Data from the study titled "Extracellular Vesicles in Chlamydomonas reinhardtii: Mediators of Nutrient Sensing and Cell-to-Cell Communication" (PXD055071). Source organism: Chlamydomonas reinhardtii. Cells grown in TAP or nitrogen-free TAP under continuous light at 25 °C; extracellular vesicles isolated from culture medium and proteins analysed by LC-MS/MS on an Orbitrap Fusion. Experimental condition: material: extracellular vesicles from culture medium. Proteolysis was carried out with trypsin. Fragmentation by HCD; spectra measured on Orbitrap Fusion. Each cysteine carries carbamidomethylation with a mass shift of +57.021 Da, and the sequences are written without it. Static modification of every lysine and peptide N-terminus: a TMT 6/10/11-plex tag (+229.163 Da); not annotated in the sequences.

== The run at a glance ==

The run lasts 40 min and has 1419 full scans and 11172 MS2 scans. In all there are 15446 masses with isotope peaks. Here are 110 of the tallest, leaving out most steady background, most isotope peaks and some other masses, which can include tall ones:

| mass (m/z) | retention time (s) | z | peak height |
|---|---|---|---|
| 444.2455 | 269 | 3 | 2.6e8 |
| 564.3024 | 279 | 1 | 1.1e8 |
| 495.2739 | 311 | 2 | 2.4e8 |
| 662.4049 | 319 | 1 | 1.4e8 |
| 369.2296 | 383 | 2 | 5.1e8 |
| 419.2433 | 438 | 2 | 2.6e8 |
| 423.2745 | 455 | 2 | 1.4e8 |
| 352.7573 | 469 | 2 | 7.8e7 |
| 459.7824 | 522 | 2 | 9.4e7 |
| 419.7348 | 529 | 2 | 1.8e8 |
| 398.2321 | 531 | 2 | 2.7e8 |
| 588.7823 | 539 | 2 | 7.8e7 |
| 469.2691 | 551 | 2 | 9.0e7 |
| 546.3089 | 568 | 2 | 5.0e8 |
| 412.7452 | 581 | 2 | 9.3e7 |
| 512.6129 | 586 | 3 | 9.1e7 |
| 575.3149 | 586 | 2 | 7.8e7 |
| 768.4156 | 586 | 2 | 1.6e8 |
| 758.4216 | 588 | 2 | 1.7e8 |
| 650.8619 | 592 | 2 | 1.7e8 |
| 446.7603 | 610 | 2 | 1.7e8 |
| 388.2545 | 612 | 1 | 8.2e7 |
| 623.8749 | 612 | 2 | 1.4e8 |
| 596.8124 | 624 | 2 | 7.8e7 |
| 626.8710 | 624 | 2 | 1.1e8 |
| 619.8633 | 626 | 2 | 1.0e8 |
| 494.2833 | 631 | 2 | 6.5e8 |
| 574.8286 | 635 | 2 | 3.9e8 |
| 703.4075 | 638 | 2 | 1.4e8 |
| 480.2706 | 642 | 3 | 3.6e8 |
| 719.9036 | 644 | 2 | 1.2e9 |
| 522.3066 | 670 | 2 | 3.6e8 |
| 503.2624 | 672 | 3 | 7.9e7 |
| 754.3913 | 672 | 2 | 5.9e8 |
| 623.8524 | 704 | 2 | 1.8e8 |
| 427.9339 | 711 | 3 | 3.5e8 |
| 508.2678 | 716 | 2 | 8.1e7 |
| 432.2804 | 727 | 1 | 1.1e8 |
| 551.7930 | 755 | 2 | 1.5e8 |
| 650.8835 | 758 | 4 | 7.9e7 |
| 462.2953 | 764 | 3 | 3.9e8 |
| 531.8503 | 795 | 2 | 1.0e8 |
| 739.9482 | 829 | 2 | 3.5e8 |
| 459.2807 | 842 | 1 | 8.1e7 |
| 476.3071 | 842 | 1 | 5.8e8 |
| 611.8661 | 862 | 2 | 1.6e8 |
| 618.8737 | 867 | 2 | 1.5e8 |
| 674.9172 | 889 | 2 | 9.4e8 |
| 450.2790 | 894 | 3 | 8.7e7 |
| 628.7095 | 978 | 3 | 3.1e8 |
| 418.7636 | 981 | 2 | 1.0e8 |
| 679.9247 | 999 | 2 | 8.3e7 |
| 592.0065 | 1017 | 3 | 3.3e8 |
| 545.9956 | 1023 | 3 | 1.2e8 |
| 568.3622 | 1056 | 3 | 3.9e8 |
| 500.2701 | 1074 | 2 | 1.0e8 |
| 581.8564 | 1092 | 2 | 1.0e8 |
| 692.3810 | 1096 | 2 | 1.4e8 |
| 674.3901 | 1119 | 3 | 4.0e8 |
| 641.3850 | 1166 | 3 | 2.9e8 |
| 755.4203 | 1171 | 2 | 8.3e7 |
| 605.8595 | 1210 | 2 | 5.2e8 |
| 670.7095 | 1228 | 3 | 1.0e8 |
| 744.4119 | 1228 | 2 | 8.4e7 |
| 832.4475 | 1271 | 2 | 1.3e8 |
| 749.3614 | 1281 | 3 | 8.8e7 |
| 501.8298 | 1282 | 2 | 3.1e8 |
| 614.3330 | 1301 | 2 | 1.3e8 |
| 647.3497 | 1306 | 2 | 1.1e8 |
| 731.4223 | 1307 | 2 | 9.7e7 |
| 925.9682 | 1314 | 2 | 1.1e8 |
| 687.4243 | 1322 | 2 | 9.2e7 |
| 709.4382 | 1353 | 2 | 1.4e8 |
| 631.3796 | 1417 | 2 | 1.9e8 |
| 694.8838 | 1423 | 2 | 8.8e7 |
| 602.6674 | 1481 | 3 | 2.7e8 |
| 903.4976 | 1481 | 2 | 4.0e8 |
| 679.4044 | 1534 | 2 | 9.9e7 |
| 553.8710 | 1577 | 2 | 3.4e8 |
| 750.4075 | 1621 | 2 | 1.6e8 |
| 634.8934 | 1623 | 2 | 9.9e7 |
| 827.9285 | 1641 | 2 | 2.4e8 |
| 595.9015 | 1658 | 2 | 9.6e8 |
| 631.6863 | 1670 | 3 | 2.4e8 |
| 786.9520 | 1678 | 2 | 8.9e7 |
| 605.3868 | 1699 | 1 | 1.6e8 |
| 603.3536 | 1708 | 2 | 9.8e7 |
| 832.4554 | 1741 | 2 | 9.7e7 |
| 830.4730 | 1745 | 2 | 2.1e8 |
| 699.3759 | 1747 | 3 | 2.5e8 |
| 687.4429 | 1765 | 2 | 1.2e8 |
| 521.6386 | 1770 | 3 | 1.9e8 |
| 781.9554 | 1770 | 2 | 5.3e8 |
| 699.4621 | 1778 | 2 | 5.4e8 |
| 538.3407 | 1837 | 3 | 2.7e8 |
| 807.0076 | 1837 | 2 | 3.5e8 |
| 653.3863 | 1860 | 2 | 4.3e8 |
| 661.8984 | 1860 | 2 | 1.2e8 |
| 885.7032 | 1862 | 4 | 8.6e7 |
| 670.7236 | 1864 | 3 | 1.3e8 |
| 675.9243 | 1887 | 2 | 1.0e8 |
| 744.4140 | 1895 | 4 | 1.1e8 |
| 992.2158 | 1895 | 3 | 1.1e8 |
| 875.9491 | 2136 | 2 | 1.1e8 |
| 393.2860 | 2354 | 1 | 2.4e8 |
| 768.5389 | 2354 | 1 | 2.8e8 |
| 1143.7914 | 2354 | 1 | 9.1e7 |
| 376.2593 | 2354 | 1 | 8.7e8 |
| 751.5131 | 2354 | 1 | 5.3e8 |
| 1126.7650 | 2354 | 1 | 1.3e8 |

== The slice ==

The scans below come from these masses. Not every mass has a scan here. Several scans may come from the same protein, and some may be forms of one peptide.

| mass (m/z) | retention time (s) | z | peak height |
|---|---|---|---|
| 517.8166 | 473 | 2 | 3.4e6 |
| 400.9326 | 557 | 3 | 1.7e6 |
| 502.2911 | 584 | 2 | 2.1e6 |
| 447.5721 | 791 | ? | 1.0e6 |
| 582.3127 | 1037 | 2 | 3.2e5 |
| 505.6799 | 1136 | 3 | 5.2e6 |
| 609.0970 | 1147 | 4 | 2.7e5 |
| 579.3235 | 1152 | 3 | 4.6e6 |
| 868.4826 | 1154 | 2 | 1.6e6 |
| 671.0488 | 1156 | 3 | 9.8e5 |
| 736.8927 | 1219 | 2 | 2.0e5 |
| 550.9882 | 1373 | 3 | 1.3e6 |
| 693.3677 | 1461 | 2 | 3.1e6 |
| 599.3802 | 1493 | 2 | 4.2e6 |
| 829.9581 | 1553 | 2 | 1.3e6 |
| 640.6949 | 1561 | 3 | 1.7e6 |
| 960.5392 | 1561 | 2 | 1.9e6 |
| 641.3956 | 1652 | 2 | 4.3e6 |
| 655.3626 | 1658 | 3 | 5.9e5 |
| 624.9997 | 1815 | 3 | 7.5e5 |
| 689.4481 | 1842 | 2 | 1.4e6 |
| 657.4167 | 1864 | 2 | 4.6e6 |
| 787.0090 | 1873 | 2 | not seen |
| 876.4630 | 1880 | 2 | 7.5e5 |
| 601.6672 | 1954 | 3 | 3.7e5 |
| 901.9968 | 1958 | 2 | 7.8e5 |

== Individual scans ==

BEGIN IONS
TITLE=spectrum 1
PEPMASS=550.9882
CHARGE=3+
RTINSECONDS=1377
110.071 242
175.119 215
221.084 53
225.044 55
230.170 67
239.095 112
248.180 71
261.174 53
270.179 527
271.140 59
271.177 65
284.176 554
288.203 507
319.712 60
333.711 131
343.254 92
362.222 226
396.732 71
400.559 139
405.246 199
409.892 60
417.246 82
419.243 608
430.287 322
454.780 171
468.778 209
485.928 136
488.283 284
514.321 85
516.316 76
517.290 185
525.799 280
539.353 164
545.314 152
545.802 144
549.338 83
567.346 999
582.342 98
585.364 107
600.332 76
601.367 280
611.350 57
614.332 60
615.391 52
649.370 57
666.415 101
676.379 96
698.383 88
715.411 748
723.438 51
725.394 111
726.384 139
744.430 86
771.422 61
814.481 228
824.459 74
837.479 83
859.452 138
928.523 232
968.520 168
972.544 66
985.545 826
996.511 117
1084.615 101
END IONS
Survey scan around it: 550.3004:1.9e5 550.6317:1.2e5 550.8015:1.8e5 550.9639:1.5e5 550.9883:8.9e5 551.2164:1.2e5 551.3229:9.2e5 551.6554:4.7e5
Best match: LSHVGNVNLAELR
Match probability: 0.99
Assigned peaks:
- 110.07: H immonium
- 175.12: y(1)
- 230.17: cleaved tag
- 271.14: internal VGN
- 271.18: y(2)-NH3
- 284.18: b(3)++
- 288.20: y(2)
- 333.71: b(4)++
- 343.25: b(1)
- 362.22: b(5)++
- 417.25: y(3)
- 419.24: b(6)++
- 430.29: b(2)
- 468.78: b(7)++
- 488.28: y(4)
- 517.29: b(8)-NH3++
- 525.80: b(8)++
- 539.35: a(3)
- 545.31: precursor-NH3+++
- 549.34: b(3)-H2O
- 567.35: b(3)
- 582.34: b(9)++
- 601.37: y(5)
- 666.42: b(4)
- 698.38: y(6)-NH3
- 715.41: y(6)
- 723.44: b(5)
- 814.48: y(7)
- 837.48: b(6)
- 928.52: y(8)
- 968.52: y(9)-NH3
- 985.55: y(9)
- 1084.62: y(10)

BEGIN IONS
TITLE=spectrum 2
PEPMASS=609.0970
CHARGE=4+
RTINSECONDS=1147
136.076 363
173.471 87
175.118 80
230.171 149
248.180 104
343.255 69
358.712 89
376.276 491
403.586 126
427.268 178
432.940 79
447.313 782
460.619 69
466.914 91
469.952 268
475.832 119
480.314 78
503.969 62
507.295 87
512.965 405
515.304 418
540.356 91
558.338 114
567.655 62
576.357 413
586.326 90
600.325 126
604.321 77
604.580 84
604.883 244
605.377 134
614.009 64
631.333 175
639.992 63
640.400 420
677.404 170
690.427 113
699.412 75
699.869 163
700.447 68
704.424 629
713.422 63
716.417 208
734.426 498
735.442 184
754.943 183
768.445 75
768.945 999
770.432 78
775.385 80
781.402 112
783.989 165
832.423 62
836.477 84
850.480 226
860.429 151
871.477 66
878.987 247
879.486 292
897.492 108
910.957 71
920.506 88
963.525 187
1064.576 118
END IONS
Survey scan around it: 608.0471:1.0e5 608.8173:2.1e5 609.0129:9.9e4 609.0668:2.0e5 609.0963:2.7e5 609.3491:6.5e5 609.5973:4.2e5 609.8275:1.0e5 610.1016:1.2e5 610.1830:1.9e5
Best match: IHLKEEAQEYGTEAK
Match probability: 0.99
Assigned peaks:
- 136.08: Y immonium
- 230.17: cleaved tag
- 343.26: b(1)
- 358.71: y(5)-H2O++
- 376.28: y(1)
- 403.59: b(6)+++
- 427.27: b(7)+++
- 447.31: y(2)
- 469.95: b(8)+++
- 475.83: b(4)++
- 480.31: b(2)
- 512.97: b(9)+++
- 540.36: b(5)++
- 576.36: y(3)
- 586.33: b(11)+++
- 640.40: b(7)++
- 677.40: y(4)
- 704.42: b(8)++
- 716.42: y(5)-H2O
- 734.43: y(5)
- 768.95: b(9)++
- 850.48: b(10)++
- 878.99: b(11)++
- 879.49: y(6)-H2O
- 897.49: y(6)
- 920.51: b(12)-H2O++

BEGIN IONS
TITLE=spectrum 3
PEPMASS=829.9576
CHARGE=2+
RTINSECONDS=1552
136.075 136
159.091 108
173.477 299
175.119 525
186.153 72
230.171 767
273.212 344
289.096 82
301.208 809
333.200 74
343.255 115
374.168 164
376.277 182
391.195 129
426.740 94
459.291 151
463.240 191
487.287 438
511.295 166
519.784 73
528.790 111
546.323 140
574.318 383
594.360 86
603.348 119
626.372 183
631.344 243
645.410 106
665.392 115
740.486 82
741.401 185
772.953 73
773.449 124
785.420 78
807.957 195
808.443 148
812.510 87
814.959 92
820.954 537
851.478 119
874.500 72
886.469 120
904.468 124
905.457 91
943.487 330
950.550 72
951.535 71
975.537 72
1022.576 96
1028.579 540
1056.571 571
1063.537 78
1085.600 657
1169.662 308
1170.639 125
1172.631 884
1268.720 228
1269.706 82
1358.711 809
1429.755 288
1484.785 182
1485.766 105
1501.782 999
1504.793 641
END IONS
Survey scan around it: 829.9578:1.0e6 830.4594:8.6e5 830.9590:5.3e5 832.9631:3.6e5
Best match: AWSGPGTGLLVSER
Match probability: 0.99
Assigned peaks:
- 159.09: W immonium
- 175.12: y(1)
- 230.17: cleaved tag
- 273.21: a(1)
- 301.21: b(1)
- 374.17: y(3)-NH3
- 391.20: y(3)
- 459.29: a(2)
- 487.29: b(2)
- 546.32: a(3)
- 574.32: b(3)
- 603.35: y(5)
- 631.34: b(4)
- 773.45: y(7)
- 785.42: b(6)
- 820.95: precursor-H2O++
- 874.50: y(8)
- 886.47: b(7)
- 943.49: b(8)
- 1028.58: y(10)
- 1056.57: b(9)
- 1085.60: y(11)
- 1169.66: b(10)
- 1172.63: y(12)
- 1268.72: b(11)
- 1358.71: y(13)
- 1484.79: b(13)

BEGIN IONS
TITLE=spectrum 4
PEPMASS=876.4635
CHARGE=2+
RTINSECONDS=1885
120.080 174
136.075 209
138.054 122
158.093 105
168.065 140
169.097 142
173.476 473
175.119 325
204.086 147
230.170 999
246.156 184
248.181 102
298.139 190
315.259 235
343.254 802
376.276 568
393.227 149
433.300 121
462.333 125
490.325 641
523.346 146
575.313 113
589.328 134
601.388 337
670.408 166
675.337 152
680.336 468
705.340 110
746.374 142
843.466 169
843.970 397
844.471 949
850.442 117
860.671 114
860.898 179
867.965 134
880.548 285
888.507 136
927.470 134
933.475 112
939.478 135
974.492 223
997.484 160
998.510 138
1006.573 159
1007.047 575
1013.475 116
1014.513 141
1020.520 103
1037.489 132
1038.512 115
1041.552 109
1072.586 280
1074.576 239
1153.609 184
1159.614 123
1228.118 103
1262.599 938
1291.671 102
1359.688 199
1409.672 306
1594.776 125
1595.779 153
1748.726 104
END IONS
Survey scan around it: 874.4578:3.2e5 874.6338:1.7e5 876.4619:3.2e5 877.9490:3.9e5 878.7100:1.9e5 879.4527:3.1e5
Best match: LFPQLEDSAEFAR
Match probability: 0.98
Assigned peaks:
- 120.08: F immonium
- 158.09: y(1)-NH3
- 175.12: y(1)
- 230.17: cleaved tag
- 246.16: y(2)
- 315.26: a(1)
- 343.25: b(1)
- 393.23: y(3)
- 462.33: a(2)
- 490.33: b(2)
- 680.34: y(6)
- 705.34: y(12)++
- 1037.49: y(9)
- 1072.59: b(7)
- 1159.61: b(8)
- 1262.60: y(11)
- 1359.69: b(10)
- 1409.67: y(12)

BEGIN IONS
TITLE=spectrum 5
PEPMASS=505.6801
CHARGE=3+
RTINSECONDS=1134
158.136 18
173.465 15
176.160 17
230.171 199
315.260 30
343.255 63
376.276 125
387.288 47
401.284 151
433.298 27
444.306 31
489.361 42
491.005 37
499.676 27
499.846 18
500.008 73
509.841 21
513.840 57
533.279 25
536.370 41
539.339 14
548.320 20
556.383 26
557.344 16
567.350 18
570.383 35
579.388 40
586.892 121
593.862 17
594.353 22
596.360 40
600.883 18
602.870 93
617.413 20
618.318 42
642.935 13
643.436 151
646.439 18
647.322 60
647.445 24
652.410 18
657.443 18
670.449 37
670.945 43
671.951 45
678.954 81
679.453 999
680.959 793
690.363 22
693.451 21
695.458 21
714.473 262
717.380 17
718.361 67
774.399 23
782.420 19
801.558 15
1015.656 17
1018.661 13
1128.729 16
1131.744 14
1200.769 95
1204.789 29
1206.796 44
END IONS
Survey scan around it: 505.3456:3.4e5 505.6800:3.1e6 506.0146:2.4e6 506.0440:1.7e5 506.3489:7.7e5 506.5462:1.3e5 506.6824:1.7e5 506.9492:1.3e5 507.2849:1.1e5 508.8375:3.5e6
Best match: LTKPQIK
Match probability: 0.99
Assigned peaks:
- 230.17: cleaved tag
- 315.26: a(1)
- 343.26: b(1)
- 376.28: y(1)
- 401.28: b(3)++
- 444.31: b(2)
- 489.36: y(2)
- 499.68: precursor-H2O+++
- 500.01: precursor-NH3+++
- 513.84: b(5)++
- 536.37: y(5)++
- 570.38: b(6)++
- 586.89: y(6)++
- 617.41: y(3)
- 714.47: y(4)
- 801.56: b(3)
Apparently also in the isolation window: TSDNAVADKIDGK (4+), giving y(2) 433.30, b(3) 533.28, b(4) 647.32, b(5) 718.36, y(5) 1018.66

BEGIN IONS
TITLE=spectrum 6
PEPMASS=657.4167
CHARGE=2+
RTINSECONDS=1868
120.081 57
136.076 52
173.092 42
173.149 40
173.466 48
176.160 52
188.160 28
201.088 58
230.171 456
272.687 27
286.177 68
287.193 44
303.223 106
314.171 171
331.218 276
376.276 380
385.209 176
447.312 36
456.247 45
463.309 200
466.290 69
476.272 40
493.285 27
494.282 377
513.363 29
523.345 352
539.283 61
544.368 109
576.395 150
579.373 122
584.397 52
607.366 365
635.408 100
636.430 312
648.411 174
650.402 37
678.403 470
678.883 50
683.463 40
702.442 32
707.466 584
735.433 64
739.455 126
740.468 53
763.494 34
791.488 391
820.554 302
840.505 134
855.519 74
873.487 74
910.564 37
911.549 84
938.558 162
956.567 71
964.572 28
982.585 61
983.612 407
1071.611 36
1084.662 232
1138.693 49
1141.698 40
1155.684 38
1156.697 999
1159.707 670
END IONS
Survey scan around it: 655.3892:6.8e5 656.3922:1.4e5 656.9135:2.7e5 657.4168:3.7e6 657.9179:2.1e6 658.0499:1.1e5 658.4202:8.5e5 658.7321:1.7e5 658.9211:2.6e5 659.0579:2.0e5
Best match: TYIALFK
Match probability: 0.99
Assigned peaks:
- 120.08: F immonium
- 136.08: Y immonium
- 230.17: cleaved tag
- 303.22: a(1)
- 331.22: b(1)
- 376.28: y(1)
- 466.29: a(2)
- 476.27: b(2)-H2O
- 494.28: b(2)
- 523.35: y(2)
- 579.37: a(3)
- 607.37: b(3)
- 636.43: y(3)
- 648.41: precursor-H2O++
- 678.40: b(4)
- 707.47: y(4)
- 763.49: a(5)
- 791.49: b(5)
- 820.55: y(5)
- 910.56: a(6)
- 938.56: b(6)
- 983.61: y(6)

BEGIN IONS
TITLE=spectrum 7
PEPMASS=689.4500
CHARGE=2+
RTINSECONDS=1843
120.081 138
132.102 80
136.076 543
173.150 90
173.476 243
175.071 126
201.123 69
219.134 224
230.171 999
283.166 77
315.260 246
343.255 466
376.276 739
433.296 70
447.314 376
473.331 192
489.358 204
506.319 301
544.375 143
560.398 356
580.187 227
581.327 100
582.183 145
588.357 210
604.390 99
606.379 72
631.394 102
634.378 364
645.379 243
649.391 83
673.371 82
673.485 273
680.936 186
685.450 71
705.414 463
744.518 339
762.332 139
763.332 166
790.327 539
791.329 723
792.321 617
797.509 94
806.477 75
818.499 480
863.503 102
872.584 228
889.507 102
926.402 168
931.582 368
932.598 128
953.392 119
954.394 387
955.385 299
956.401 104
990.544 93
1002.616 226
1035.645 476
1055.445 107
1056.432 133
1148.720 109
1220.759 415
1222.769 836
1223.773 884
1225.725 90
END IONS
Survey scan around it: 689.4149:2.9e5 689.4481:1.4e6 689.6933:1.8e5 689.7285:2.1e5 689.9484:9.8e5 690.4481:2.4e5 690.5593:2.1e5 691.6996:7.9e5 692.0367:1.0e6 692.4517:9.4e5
Best match: LYQALLAK
Match probability: 0.99
Assigned peaks:
- 136.08: Y immonium
- 230.17: cleaved tag
- 315.26: a(1)
- 343.26: b(1)
- 376.28: y(1)
- 447.31: y(2)
- 506.32: b(2)
- 560.40: y(3)
- 606.38: a(3)
- 634.38: b(3)
- 673.49: y(4)
- 680.94: precursor-NH3++
- 705.41: b(4)
- 744.52: y(5)
- 818.50: b(5)
- 872.58: y(6)
- 931.58: b(6)
- 1002.62: b(7)
- 1035.65: y(7)

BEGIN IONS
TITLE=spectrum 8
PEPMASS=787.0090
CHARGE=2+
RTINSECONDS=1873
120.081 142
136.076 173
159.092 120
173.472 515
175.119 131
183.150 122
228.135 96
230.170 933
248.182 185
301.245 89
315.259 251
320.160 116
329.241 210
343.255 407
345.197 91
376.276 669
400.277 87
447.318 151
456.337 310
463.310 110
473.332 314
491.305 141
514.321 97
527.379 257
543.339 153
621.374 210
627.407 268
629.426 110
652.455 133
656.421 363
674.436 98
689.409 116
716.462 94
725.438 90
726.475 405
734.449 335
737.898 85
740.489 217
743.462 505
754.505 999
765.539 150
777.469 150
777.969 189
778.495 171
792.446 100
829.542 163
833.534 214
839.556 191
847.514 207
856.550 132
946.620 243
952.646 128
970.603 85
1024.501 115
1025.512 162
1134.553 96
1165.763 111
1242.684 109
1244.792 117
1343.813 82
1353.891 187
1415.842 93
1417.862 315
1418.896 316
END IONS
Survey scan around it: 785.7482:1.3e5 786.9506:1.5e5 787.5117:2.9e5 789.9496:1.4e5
Best match: VANIIVLSASK
Match probability: 0.99
Assigned peaks:
- 230.17: cleaved tag
- 301.25: a(1)
- 329.24: b(1)
- 376.28: y(1)
- 400.28: b(2)
- 463.31: y(2)
- 514.32: b(3)
- 621.37: y(4)
- 627.41: b(4)
- 716.46: y(5)-H2O
- 740.49: b(5)
- 778.50: precursor-NH3++
- 833.53: y(6)
- 839.56: b(6)
- 946.62: y(7)
- 952.65: b(7)
- 1244.79: y(10)

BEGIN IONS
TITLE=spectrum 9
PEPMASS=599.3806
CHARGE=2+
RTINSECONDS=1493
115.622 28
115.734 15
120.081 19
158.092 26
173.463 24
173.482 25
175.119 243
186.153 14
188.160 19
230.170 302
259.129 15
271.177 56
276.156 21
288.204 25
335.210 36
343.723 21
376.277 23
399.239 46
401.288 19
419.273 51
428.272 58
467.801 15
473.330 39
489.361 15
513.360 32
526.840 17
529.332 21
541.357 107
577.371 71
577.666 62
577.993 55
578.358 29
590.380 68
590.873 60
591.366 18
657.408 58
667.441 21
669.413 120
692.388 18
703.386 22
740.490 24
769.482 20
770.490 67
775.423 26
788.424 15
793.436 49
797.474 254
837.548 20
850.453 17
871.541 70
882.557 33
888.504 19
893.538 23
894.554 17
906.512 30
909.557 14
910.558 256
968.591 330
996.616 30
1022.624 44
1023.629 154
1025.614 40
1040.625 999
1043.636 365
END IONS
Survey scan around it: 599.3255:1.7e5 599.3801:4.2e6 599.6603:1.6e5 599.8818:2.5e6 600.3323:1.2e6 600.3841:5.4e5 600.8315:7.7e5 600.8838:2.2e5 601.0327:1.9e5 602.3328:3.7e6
Best match: PTIQQLIR
Match probability: 0.99
Assigned peaks:
- 158.09: y(1)-NH3
- 175.12: y(1)
- 230.17: cleaved tag
- 271.18: y(2)-NH3
- 288.20: y(2)
- 401.29: y(3)
- 428.27: b(2)
- 513.36: a(3)
- 541.36: b(3)
- 590.38: precursor-H2O++
- 590.87: precursor-NH3++
- 657.41: y(5)
- 669.41: b(4)
- 769.48: a(5)
- 770.49: y(6)
- 797.47: b(5)
- 871.54: y(7)
- 882.56: a(6)
- 893.54: b(6)-NH3
- 910.56: b(6)

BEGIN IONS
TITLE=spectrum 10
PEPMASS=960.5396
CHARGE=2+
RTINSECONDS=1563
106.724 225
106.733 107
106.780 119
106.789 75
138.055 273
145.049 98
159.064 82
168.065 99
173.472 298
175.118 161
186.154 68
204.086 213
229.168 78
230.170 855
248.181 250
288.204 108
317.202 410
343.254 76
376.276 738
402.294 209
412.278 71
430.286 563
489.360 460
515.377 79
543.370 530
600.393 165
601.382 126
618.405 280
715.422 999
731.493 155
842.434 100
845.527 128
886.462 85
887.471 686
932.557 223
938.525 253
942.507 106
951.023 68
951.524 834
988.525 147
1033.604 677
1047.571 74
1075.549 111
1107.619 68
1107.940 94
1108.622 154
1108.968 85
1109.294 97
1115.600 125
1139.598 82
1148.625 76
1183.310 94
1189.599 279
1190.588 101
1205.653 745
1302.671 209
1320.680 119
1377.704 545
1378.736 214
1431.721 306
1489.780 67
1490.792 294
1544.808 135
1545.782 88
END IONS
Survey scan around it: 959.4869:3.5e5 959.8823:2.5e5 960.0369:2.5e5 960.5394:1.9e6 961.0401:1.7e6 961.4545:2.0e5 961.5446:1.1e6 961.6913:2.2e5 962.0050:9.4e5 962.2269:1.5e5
Best match: SILGDGDTSNLEIK
Match probability: 0.99
Assigned peaks:
- 230.17: cleaved tag
- 317.20: b(1)
- 376.28: y(1)
- 402.29: a(2)
- 412.28: b(2)-H2O
- 430.29: b(2)
- 489.36: y(2)
- 515.38: a(3)
- 543.37: b(3)
- 600.39: b(4)
- 601.38: y(3)-NH3
- 618.41: y(3)
- 715.42: b(5)
- 731.49: y(4)
- 845.53: y(5)
- 887.47: b(7)
- 932.56: y(6)
- 951.52: precursor-H2O++
- 988.53: b(8)
- 1033.60: y(7)
- 1075.55: b(9)
- 1148.63: y(8)
- 1189.60: b(10)
- 1205.65: y(9)
- 1302.67: b(11)
- 1320.68: y(10)
- 1377.70: y(11)
- 1431.72: b(12)
- 1490.79: y(12)
- 1544.81: b(13)

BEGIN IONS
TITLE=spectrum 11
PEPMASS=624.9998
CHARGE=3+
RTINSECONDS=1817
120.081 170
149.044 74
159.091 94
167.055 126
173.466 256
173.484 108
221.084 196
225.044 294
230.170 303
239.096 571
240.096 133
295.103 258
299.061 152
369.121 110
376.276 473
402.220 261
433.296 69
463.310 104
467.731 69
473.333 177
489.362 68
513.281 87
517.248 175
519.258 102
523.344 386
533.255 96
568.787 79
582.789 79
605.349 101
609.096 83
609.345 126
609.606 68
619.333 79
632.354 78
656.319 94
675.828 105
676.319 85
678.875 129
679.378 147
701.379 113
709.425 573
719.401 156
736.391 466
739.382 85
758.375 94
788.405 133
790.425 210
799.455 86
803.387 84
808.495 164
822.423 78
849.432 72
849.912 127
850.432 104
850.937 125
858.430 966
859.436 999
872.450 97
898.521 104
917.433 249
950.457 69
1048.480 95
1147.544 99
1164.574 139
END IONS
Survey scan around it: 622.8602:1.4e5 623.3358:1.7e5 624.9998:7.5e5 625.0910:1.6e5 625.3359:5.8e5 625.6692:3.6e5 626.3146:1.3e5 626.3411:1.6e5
Best match: GDDRFNMVWFK
Match probability: 0.99
Assigned peaks:
- 120.08: F immonium
- 159.09: W immonium
- 230.17: cleaved tag
- 376.28: y(1)
- 402.22: b(2)
- 467.73: b(6)++
- 517.25: b(3)
- 523.34: y(2)
- 533.26: b(7)++
- 582.79: b(8)++
- 656.32: b(4)-NH3
- 675.83: b(9)++
- 678.88: y(8)++
- 679.38: y(8)++ iso1
- 709.43: y(3)
- 736.39: y(9)++
- 803.39: b(5)-NH3
- 808.50: y(4)
- 917.43: b(6)-NH3
- 1048.48: b(7)-NH3
- 1147.54: b(8)-NH3
- 1164.57: b(8)

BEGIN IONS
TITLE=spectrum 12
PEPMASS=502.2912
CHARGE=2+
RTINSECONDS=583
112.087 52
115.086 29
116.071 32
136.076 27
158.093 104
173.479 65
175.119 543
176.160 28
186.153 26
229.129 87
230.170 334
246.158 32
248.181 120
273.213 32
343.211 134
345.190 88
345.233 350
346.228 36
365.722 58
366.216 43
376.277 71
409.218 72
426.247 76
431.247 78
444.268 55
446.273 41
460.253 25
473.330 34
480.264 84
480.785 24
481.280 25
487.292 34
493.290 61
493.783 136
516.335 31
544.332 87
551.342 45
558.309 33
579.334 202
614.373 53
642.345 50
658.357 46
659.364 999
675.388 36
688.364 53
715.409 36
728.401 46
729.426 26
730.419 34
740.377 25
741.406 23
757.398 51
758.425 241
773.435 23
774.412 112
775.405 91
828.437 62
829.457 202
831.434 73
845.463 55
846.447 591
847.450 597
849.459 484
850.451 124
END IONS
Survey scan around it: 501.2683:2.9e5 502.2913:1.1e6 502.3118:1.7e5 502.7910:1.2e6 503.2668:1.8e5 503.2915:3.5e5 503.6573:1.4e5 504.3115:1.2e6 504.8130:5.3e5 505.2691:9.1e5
Best match: NSLDVAR
Match probability: 0.40
Assigned peaks:
- 112.09: R-NH3 immonium
- 158.09: y(1)-NH3
- 175.12: y(1)
- 229.13: y(2)-NH3
- 230.17: cleaved tag
- 246.16: y(2)
- 431.25: b(2)
- 460.25: y(4)
- 493.29: precursor-H2O++
- 493.78: precursor-NH3++
- 516.34: a(3)
- 544.33: b(3)
- 659.36: b(4)
- 741.41: b(5)-NH3
- 758.43: b(5)
- 829.46: b(6)

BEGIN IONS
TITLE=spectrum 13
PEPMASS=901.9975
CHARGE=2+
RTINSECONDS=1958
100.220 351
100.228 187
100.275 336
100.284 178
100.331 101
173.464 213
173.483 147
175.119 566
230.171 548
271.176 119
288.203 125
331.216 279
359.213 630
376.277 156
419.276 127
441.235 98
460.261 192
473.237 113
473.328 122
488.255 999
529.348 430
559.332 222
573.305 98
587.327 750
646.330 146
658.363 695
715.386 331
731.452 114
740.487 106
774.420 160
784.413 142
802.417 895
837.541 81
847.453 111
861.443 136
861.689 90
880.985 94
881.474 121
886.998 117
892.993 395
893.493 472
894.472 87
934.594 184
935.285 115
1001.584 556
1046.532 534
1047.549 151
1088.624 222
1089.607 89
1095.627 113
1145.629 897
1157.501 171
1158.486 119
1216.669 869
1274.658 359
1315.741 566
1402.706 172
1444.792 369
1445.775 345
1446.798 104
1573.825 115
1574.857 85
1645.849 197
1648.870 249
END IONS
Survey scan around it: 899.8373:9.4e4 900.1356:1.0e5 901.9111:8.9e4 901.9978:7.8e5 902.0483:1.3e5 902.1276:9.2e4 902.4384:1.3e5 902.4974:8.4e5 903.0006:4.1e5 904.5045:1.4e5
Best match: EEVAGSPFVEQLLR
Match probability: 0.99
Assigned peaks:
- 175.12: y(1)
- 230.17: cleaved tag
- 271.18: y(2)-NH3
- 288.20: y(2)
- 331.22: a(1)
- 359.21: b(1)
- 460.26: a(2)
- 473.24: internal PFVE
- 488.26: b(2)
- 529.35: y(4)
- 559.33: a(3)
- 587.33: b(3)
- 658.36: b(4)
- 715.39: b(5)
- 774.42: a(6)
- 784.41: b(6)-H2O
- 802.42: b(6)
- 892.99: precursor-H2O++
- 893.49: precursor-NH3++
- 1001.58: y(8)
- 1046.53: b(8)
- 1088.62: y(9)
- 1145.63: y(10)
- 1216.67: y(11)
- 1274.66: b(10)
- 1315.74: y(12)
- 1402.71: b(11)
- 1444.79: y(13)

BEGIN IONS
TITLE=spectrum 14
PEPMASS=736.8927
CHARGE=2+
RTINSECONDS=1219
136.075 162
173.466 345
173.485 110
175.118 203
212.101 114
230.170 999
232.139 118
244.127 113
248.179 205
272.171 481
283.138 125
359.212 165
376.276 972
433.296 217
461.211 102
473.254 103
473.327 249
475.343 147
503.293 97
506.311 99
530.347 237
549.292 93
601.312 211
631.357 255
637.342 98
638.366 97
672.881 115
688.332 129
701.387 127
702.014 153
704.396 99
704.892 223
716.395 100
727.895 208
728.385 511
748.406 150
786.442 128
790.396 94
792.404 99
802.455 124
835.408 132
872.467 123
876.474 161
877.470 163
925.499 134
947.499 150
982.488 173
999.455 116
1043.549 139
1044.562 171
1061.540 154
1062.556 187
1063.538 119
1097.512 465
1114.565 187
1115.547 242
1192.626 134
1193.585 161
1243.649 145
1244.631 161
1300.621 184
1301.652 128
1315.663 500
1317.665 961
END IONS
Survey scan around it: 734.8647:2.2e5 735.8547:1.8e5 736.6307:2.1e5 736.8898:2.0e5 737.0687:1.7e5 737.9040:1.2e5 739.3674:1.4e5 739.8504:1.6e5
Best match: ENQSFFDK
Match probability: 0.99
Assigned peaks:
- 230.17: cleaved tag
- 359.21: b(1)
- 376.28: y(1)
- 473.25: b(2)
- 601.31: b(3)
- 638.37: y(3)
- 727.90: precursor-H2O++
- 728.39: precursor-NH3++
- 835.41: b(5)
- 872.47: y(5)
- 982.49: b(6)
- 1097.51: b(7)
- 1114.57: y(7)

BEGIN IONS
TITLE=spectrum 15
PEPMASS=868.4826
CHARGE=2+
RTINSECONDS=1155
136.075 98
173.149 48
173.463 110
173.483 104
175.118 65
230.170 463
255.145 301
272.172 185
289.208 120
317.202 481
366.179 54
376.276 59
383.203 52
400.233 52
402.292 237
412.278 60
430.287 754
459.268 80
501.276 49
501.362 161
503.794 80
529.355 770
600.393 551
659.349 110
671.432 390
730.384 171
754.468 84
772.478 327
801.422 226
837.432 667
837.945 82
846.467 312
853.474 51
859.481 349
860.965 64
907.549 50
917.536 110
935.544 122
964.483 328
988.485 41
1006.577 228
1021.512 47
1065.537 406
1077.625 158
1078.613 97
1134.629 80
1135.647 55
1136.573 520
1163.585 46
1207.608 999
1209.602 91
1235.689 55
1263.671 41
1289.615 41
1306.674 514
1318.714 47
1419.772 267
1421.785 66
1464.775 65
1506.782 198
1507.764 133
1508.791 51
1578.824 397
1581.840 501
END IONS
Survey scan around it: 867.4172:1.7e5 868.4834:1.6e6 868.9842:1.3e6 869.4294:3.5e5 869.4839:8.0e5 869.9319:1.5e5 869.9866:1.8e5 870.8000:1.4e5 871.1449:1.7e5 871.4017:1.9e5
Best match: SLVAATYAAGTTQPR
Match probability: 0.99
Assigned peaks:
- 136.08: Y immonium
- 175.12: y(1)
- 230.17: cleaved tag
- 255.15: y(2)-NH3
- 272.17: y(2)
- 289.21: a(1)
- 317.20: b(1)
- 383.20: y(3)-NH3
- 400.23: y(3)
- 402.29: a(2)
- 412.28: b(2)-H2O
- 430.29: b(2)
- 501.28: y(4)
- 501.36: a(3)
- 529.36: b(3)
- 600.39: b(4)
- 659.35: y(6)
- 671.43: b(5)
- 730.38: y(7)
- 754.47: b(6)-H2O
- 772.48: b(6)
- 801.42: y(8)
- 859.48: precursor-H2O++
- 907.55: a(7)
- 917.54: b(7)-H2O
- 935.54: b(7)
- 964.48: y(9)
- 1006.58: b(8)
- 1065.54: y(10)
- 1077.63: b(9)
- 1134.63: b(10)
- 1136.57: y(11)
- 1207.61: y(12)
- 1235.69: b(11)
- 1306.67: y(13)
- 1318.71: b(12)-H2O
- 1419.77: y(14)
- 1464.78: b(13)

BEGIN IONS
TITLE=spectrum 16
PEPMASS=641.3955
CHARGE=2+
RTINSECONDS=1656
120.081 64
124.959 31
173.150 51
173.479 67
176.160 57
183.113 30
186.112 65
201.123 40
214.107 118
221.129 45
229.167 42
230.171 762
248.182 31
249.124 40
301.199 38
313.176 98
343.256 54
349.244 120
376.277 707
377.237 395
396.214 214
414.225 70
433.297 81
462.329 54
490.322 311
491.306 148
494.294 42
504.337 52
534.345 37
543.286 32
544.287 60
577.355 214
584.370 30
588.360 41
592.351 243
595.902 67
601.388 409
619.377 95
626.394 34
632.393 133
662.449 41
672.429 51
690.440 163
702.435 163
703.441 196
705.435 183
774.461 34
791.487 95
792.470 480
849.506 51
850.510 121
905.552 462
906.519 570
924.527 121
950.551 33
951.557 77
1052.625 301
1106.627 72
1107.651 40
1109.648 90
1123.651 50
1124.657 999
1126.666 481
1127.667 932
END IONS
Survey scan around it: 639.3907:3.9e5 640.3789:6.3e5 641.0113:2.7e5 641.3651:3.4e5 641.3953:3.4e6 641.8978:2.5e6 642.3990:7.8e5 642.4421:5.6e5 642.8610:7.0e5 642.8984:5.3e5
Best match: FLSLTDK
Match probability: 0.99
Assigned peaks:
- 120.08: F immonium
- 183.11: internal LS-H2O
- 201.12: internal LS
- 230.17: cleaved tag
- 349.24: a(1)
- 376.28: y(1)
- 377.24: b(1)
- 462.33: a(2)
- 490.32: b(2)
- 491.31: y(2)
- 577.36: b(3)
- 592.35: y(3)
- 632.39: precursor-H2O++
- 662.45: a(4)
- 672.43: b(4)-H2O
- 690.44: b(4)
- 705.44: y(4)
- 774.46: y(5)-H2O
- 791.49: b(5)
- 792.47: y(5)
- 905.55: y(6)
- 906.52: b(6)

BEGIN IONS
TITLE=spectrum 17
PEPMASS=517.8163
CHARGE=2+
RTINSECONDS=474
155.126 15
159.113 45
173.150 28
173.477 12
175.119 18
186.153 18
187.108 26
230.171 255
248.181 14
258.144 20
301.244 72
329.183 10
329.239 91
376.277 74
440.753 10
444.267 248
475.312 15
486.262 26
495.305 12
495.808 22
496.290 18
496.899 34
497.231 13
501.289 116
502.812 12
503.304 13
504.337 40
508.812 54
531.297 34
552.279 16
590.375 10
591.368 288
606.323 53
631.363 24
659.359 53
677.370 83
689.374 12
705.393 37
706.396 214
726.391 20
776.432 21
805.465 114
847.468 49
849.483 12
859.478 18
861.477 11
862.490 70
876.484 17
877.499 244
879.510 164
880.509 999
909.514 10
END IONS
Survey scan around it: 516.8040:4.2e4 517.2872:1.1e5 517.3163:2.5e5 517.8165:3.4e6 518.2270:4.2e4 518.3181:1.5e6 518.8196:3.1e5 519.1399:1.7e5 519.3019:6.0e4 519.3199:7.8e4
Best match: not identified

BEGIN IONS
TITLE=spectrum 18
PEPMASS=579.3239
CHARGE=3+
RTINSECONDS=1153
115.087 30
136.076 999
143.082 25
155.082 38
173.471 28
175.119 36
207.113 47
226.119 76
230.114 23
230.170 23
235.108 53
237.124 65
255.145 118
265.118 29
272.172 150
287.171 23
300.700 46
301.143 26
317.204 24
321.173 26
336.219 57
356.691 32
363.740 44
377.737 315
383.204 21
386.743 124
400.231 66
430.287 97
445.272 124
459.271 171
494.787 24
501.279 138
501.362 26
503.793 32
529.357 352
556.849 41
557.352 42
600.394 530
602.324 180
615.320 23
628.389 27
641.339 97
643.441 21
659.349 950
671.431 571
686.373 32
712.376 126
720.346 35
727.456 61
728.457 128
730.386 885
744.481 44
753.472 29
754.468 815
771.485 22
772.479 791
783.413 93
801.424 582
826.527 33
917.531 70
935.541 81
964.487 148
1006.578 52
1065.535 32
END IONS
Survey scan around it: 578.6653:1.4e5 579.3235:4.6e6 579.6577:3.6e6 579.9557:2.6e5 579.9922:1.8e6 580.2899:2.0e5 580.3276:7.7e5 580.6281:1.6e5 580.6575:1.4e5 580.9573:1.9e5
The same neutral mass as scan 15, in a different charge state and at about the same time. The peaks in common include that scan's y(2), y(3), y(4), y(6), y(7), y(8), y(9) and y(10).
Best match: SLVAATYAAGTTQPR
Match probability: 0.99
Assigned peaks:
- 115.09: internal AA-CO
- 136.08: Y immonium
- 143.08: internal AA
- 175.12: y(1)
- 207.11: internal YA-CO
- 226.12: internal QP
- 230.11: internal TQ
- 230.17: cleaved tag
- 235.11: internal YA
- 237.12: internal TY-CO
- 255.15: y(2)-NH3
- 265.12: internal TY
- 272.17: y(2)
- 317.20: b(1)
- 321.17: y(6)-H2O++
- 356.69: y(7)-H2O++
- 383.20: y(3)-NH3
- 400.23: y(3)
- 430.29: b(2)
- 501.28: y(4)
- 501.36: a(3)
- 529.36: b(3)
- 600.39: b(4)
- 602.32: y(5)
- 641.34: y(6)-H2O
- 659.35: y(6)
- 671.43: b(5)
- 712.38: y(7)-H2O
- 730.39: y(7)
- 744.48: a(6)
- 754.47: b(6)-H2O
- 772.48: b(6)
- 783.41: y(8)-H2O
- 801.42: y(8)
- 917.53: b(7)-H2O
- 935.54: b(7)
- 964.49: y(9)
- 1006.58: b(8)
- 1065.54: y(10)

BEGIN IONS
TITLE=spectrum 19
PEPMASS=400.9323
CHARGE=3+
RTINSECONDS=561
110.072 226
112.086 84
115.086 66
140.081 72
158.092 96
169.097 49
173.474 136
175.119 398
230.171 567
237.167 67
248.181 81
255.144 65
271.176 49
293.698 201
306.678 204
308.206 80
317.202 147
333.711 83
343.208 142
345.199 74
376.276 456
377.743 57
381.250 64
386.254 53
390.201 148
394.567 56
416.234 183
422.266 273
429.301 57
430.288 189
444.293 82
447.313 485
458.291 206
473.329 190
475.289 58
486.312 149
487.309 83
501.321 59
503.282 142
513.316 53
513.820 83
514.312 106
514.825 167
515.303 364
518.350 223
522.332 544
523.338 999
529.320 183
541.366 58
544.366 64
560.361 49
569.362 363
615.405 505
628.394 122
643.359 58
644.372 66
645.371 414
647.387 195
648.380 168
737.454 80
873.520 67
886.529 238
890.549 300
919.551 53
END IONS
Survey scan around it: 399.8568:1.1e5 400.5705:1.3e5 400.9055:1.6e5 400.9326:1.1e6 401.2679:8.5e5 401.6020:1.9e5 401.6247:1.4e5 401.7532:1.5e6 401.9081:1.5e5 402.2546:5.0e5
Best match: SIRPAAK
Match probability: 0.99
Assigned peaks:
- 112.09: R-NH3 immonium
- 230.17: cleaved tag
- 293.70: b(3)++
- 308.21: y(4)++
- 317.20: b(1)
- 333.71: b(4)-NH3++
- 376.28: y(1)
- 377.74: b(5)++
- 386.25: y(5)++
- 429.30: y(2)-H2O
- 430.29: b(2)
- 447.31: y(2)
- 501.32: y(3)-NH3
- 518.35: y(3)
- 569.36: b(3)-NH3
- 615.41: y(4)
- 737.45: b(5)-NH3

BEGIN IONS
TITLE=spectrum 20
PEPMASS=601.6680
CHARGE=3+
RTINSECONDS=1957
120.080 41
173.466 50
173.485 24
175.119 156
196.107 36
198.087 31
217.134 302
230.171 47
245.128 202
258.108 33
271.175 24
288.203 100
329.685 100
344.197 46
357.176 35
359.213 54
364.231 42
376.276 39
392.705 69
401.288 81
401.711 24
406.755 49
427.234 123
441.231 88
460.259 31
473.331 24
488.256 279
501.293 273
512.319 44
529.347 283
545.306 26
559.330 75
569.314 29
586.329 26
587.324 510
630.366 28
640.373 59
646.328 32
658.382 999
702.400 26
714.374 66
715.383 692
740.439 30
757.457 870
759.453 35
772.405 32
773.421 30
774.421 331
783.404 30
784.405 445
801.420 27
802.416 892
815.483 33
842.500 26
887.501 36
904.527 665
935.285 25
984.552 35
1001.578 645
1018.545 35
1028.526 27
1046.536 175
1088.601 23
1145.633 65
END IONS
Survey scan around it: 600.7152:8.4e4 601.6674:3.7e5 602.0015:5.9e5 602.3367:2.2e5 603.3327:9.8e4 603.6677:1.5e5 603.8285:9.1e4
The same neutral mass as scan 13, at another charge and at about the same time. The peaks in common include scan 13's b(6), b(8), y(1), y(2), y(4), y(8), y(9) and y(10).
Best match: EEVAGSPFVEQLLR
Match probability: 0.99
Assigned peaks:
- 120.08: F immonium
- 175.12: y(1)
- 217.13: internal PF-CO
- 230.17: cleaved tag
- 245.13: internal PF
- 258.11: internal EQ
- 271.18: y(2)-NH3
- 288.20: y(2)
- 344.20: internal PFV
- 357.18: internal VEQ
- 359.21: b(1)
- 401.29: y(3)
- 460.26: a(2)
- 488.26: b(2)
- 501.29: y(8)++
- 512.32: y(4)-NH3
- 529.35: y(4)
- 559.33: a(3)
- 569.31: b(3)-H2O
- 587.32: b(3)
- 640.37: y(5)-H2O
- 658.38: y(5)
- 714.37: y(13)-NH3++
- 715.38: b(5)
- 757.46: y(6)
- 774.42: a(6)
- 784.41: b(6)-H2O
- 802.42: b(6)
- 887.50: y(7)-NH3
- 904.53: y(7)
- 984.55: y(8)-NH3
- 1001.58: y(8)
- 1018.55: a(8)
- 1028.53: b(8)-H2O
- 1046.54: b(8)
- 1088.60: y(9)
- 1145.63: y(10)

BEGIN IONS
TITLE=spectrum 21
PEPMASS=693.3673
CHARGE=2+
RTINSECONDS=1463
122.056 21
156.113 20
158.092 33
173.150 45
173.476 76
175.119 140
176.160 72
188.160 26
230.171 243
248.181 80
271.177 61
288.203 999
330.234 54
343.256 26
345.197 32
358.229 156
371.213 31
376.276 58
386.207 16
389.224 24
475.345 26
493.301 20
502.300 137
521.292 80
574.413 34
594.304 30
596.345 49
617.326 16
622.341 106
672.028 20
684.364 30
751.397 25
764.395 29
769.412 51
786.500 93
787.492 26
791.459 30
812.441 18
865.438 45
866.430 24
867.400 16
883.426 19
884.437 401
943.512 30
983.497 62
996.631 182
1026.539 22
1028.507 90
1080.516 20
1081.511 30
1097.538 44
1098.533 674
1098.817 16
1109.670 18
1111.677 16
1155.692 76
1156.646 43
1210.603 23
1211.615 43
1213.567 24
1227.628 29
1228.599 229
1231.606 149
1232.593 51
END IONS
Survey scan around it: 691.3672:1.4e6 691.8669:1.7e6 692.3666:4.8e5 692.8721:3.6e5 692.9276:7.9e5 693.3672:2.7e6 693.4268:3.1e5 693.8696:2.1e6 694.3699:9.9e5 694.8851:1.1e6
Best match: QYTFDVDLR
Match probability: 0.99
Assigned peaks:
- 158.09: y(1)-NH3
- 175.12: y(1)
- 230.17: cleaved tag
- 271.18: y(2)-NH3
- 288.20: y(2)
- 330.23: a(1)
- 358.23: b(1)
- 386.21: y(3)-NH3
- 493.30: a(2)
- 502.30: y(4)
- 521.29: b(2)
- 617.33: y(5)
- 622.34: b(3)
- 684.36: precursor-H2O++
- 751.40: b(4)-H2O
- 764.40: y(6)
- 769.41: b(4)
- 865.44: y(7)
- 866.43: b(5)-H2O
- 884.44: b(5)
- 983.50: b(6)
- 1028.51: y(8)
- 1080.52: b(7)-H2O
- 1081.51: b(7)-NH3
- 1098.53: b(7)
- 1211.62: b(8)

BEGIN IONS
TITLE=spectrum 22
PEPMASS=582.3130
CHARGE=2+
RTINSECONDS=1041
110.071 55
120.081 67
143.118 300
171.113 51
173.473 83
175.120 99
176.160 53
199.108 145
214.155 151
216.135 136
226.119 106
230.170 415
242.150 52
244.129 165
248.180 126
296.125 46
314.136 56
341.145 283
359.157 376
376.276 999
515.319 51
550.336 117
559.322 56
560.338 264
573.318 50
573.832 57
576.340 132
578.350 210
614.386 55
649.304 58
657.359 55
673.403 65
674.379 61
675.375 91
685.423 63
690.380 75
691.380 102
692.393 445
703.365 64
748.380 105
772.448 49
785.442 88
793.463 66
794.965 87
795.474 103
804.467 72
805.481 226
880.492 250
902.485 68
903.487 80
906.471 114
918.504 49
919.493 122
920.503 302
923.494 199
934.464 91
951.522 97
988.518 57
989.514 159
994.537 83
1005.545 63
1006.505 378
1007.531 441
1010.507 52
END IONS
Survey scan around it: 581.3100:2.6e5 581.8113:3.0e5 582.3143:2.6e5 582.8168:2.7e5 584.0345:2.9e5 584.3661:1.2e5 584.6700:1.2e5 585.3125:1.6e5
Best match: WVVASCGR
Match probability: 0.90
Assigned peaks:
- 175.12: y(1)
- 230.17: cleaved tag
- 515.32: b(2)
- 573.32: precursor-H2O++
- 614.39: b(3)
- 649.30: y(6)
- 685.42: b(4)
- 748.38: y(7)
- 772.45: b(5)
- 989.51: b(7)

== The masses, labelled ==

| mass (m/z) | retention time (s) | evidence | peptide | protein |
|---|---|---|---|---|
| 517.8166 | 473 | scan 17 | unassigned | - |
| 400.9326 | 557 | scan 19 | SIRPAAK | Calmodulin (A0A2K3E512) |
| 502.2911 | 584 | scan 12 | NSLDVAR (only a guess) | Divinyl chlorophyllide a 8-vinyl-reductase, chloroplastic (A8HMQ3), if the peptide is right |
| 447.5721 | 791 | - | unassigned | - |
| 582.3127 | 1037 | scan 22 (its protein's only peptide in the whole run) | WVVASCGR | Uncharacterized protein (A0A2K3CTA4) (rests on one peptide) |
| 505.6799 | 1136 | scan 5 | LTKPQIK | rpl23 |
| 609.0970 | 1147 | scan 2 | IHLKEEAQEYGTEAK | HSP90B |
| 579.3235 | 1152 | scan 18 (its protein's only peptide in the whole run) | SLVAATYAAGTTQPR | Fungal lipase-type domain-containing protein (A0A2K3CRD1) (rests on one peptide) |
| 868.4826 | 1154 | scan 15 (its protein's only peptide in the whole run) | SLVAATYAAGTTQPR | Fungal lipase-type domain-containing protein (A0A2K3CRD1) (rests on one peptide) |
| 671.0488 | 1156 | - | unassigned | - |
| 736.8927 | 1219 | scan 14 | ENQSFFDK | Calmodulin (A0A2K3E512) |
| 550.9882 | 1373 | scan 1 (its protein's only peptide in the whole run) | LSHVGNVNLAELR | Uncharacterized protein (A0A2K3E4D4) (rests on one peptide) |
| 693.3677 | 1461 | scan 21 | QYTFDVDLR | rpl23 |
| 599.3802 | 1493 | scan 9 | PTIQQLIR | rps12 |
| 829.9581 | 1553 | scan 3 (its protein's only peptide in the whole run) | AWSGPGTGLLVSER | Protein BCCIP homolog (A0A2K3DZK3) (rests on one peptide) |
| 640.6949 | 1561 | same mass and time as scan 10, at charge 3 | SILGDGDTSNLEIK | HSP90B |
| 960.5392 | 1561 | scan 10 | SILGDGDTSNLEIK | HSP90B |
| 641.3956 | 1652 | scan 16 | FLSLTDK | HSP90B |
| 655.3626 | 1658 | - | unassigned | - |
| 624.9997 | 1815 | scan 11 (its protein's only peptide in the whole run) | GDDRFNMVWFK | Uncharacterized protein (A0A2K3DL28) (rests on one peptide) |
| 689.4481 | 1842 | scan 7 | LYQALLAK | Uncharacterized protein (A0A2K3D506) |
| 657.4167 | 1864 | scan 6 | TYIALFK | rpl23 |
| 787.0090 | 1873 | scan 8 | VANIIVLSASK | Uncharacterized protein (A0A2K3D506) |
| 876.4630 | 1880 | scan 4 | LFPQLEDSAEFAR | Divinyl chlorophyllide a 8-vinyl-reductase, chloroplastic (A8HMQ3) |
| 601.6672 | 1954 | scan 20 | EEVAGSPFVEQLLR | HSP90B |
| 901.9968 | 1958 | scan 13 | EEVAGSPFVEQLLR | HSP90B |

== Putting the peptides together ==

- Scans 2, 10, 13, 16 and 20: 4 peptides of Heat shock protein 90B (HSP90B, A0A220IUF1). These scans cover residues 113-133, 243-257 and 572-585 of its 819 residues.
- Scans 5, 6 and 21: 3 peptides of Large ribosomal subunit protein uL23c (rpl23, Q8HTL3). These scans cover residues 14-20 and 23-38 of its 95 residues.
- Scans 7 and 8: 2 peptides of Uncharacterized protein (CHLRE_12g534050v5, A0A2K3D506). These scans cover residues 421-431 and 486-493 of its 618 residues.
- Scans 14 and 19: 2 peptides of Calmodulin (CHLRE_01g003524v5, A0A2K3E512). These scans cover residues 58-65 and 77-83 of its 733 residues.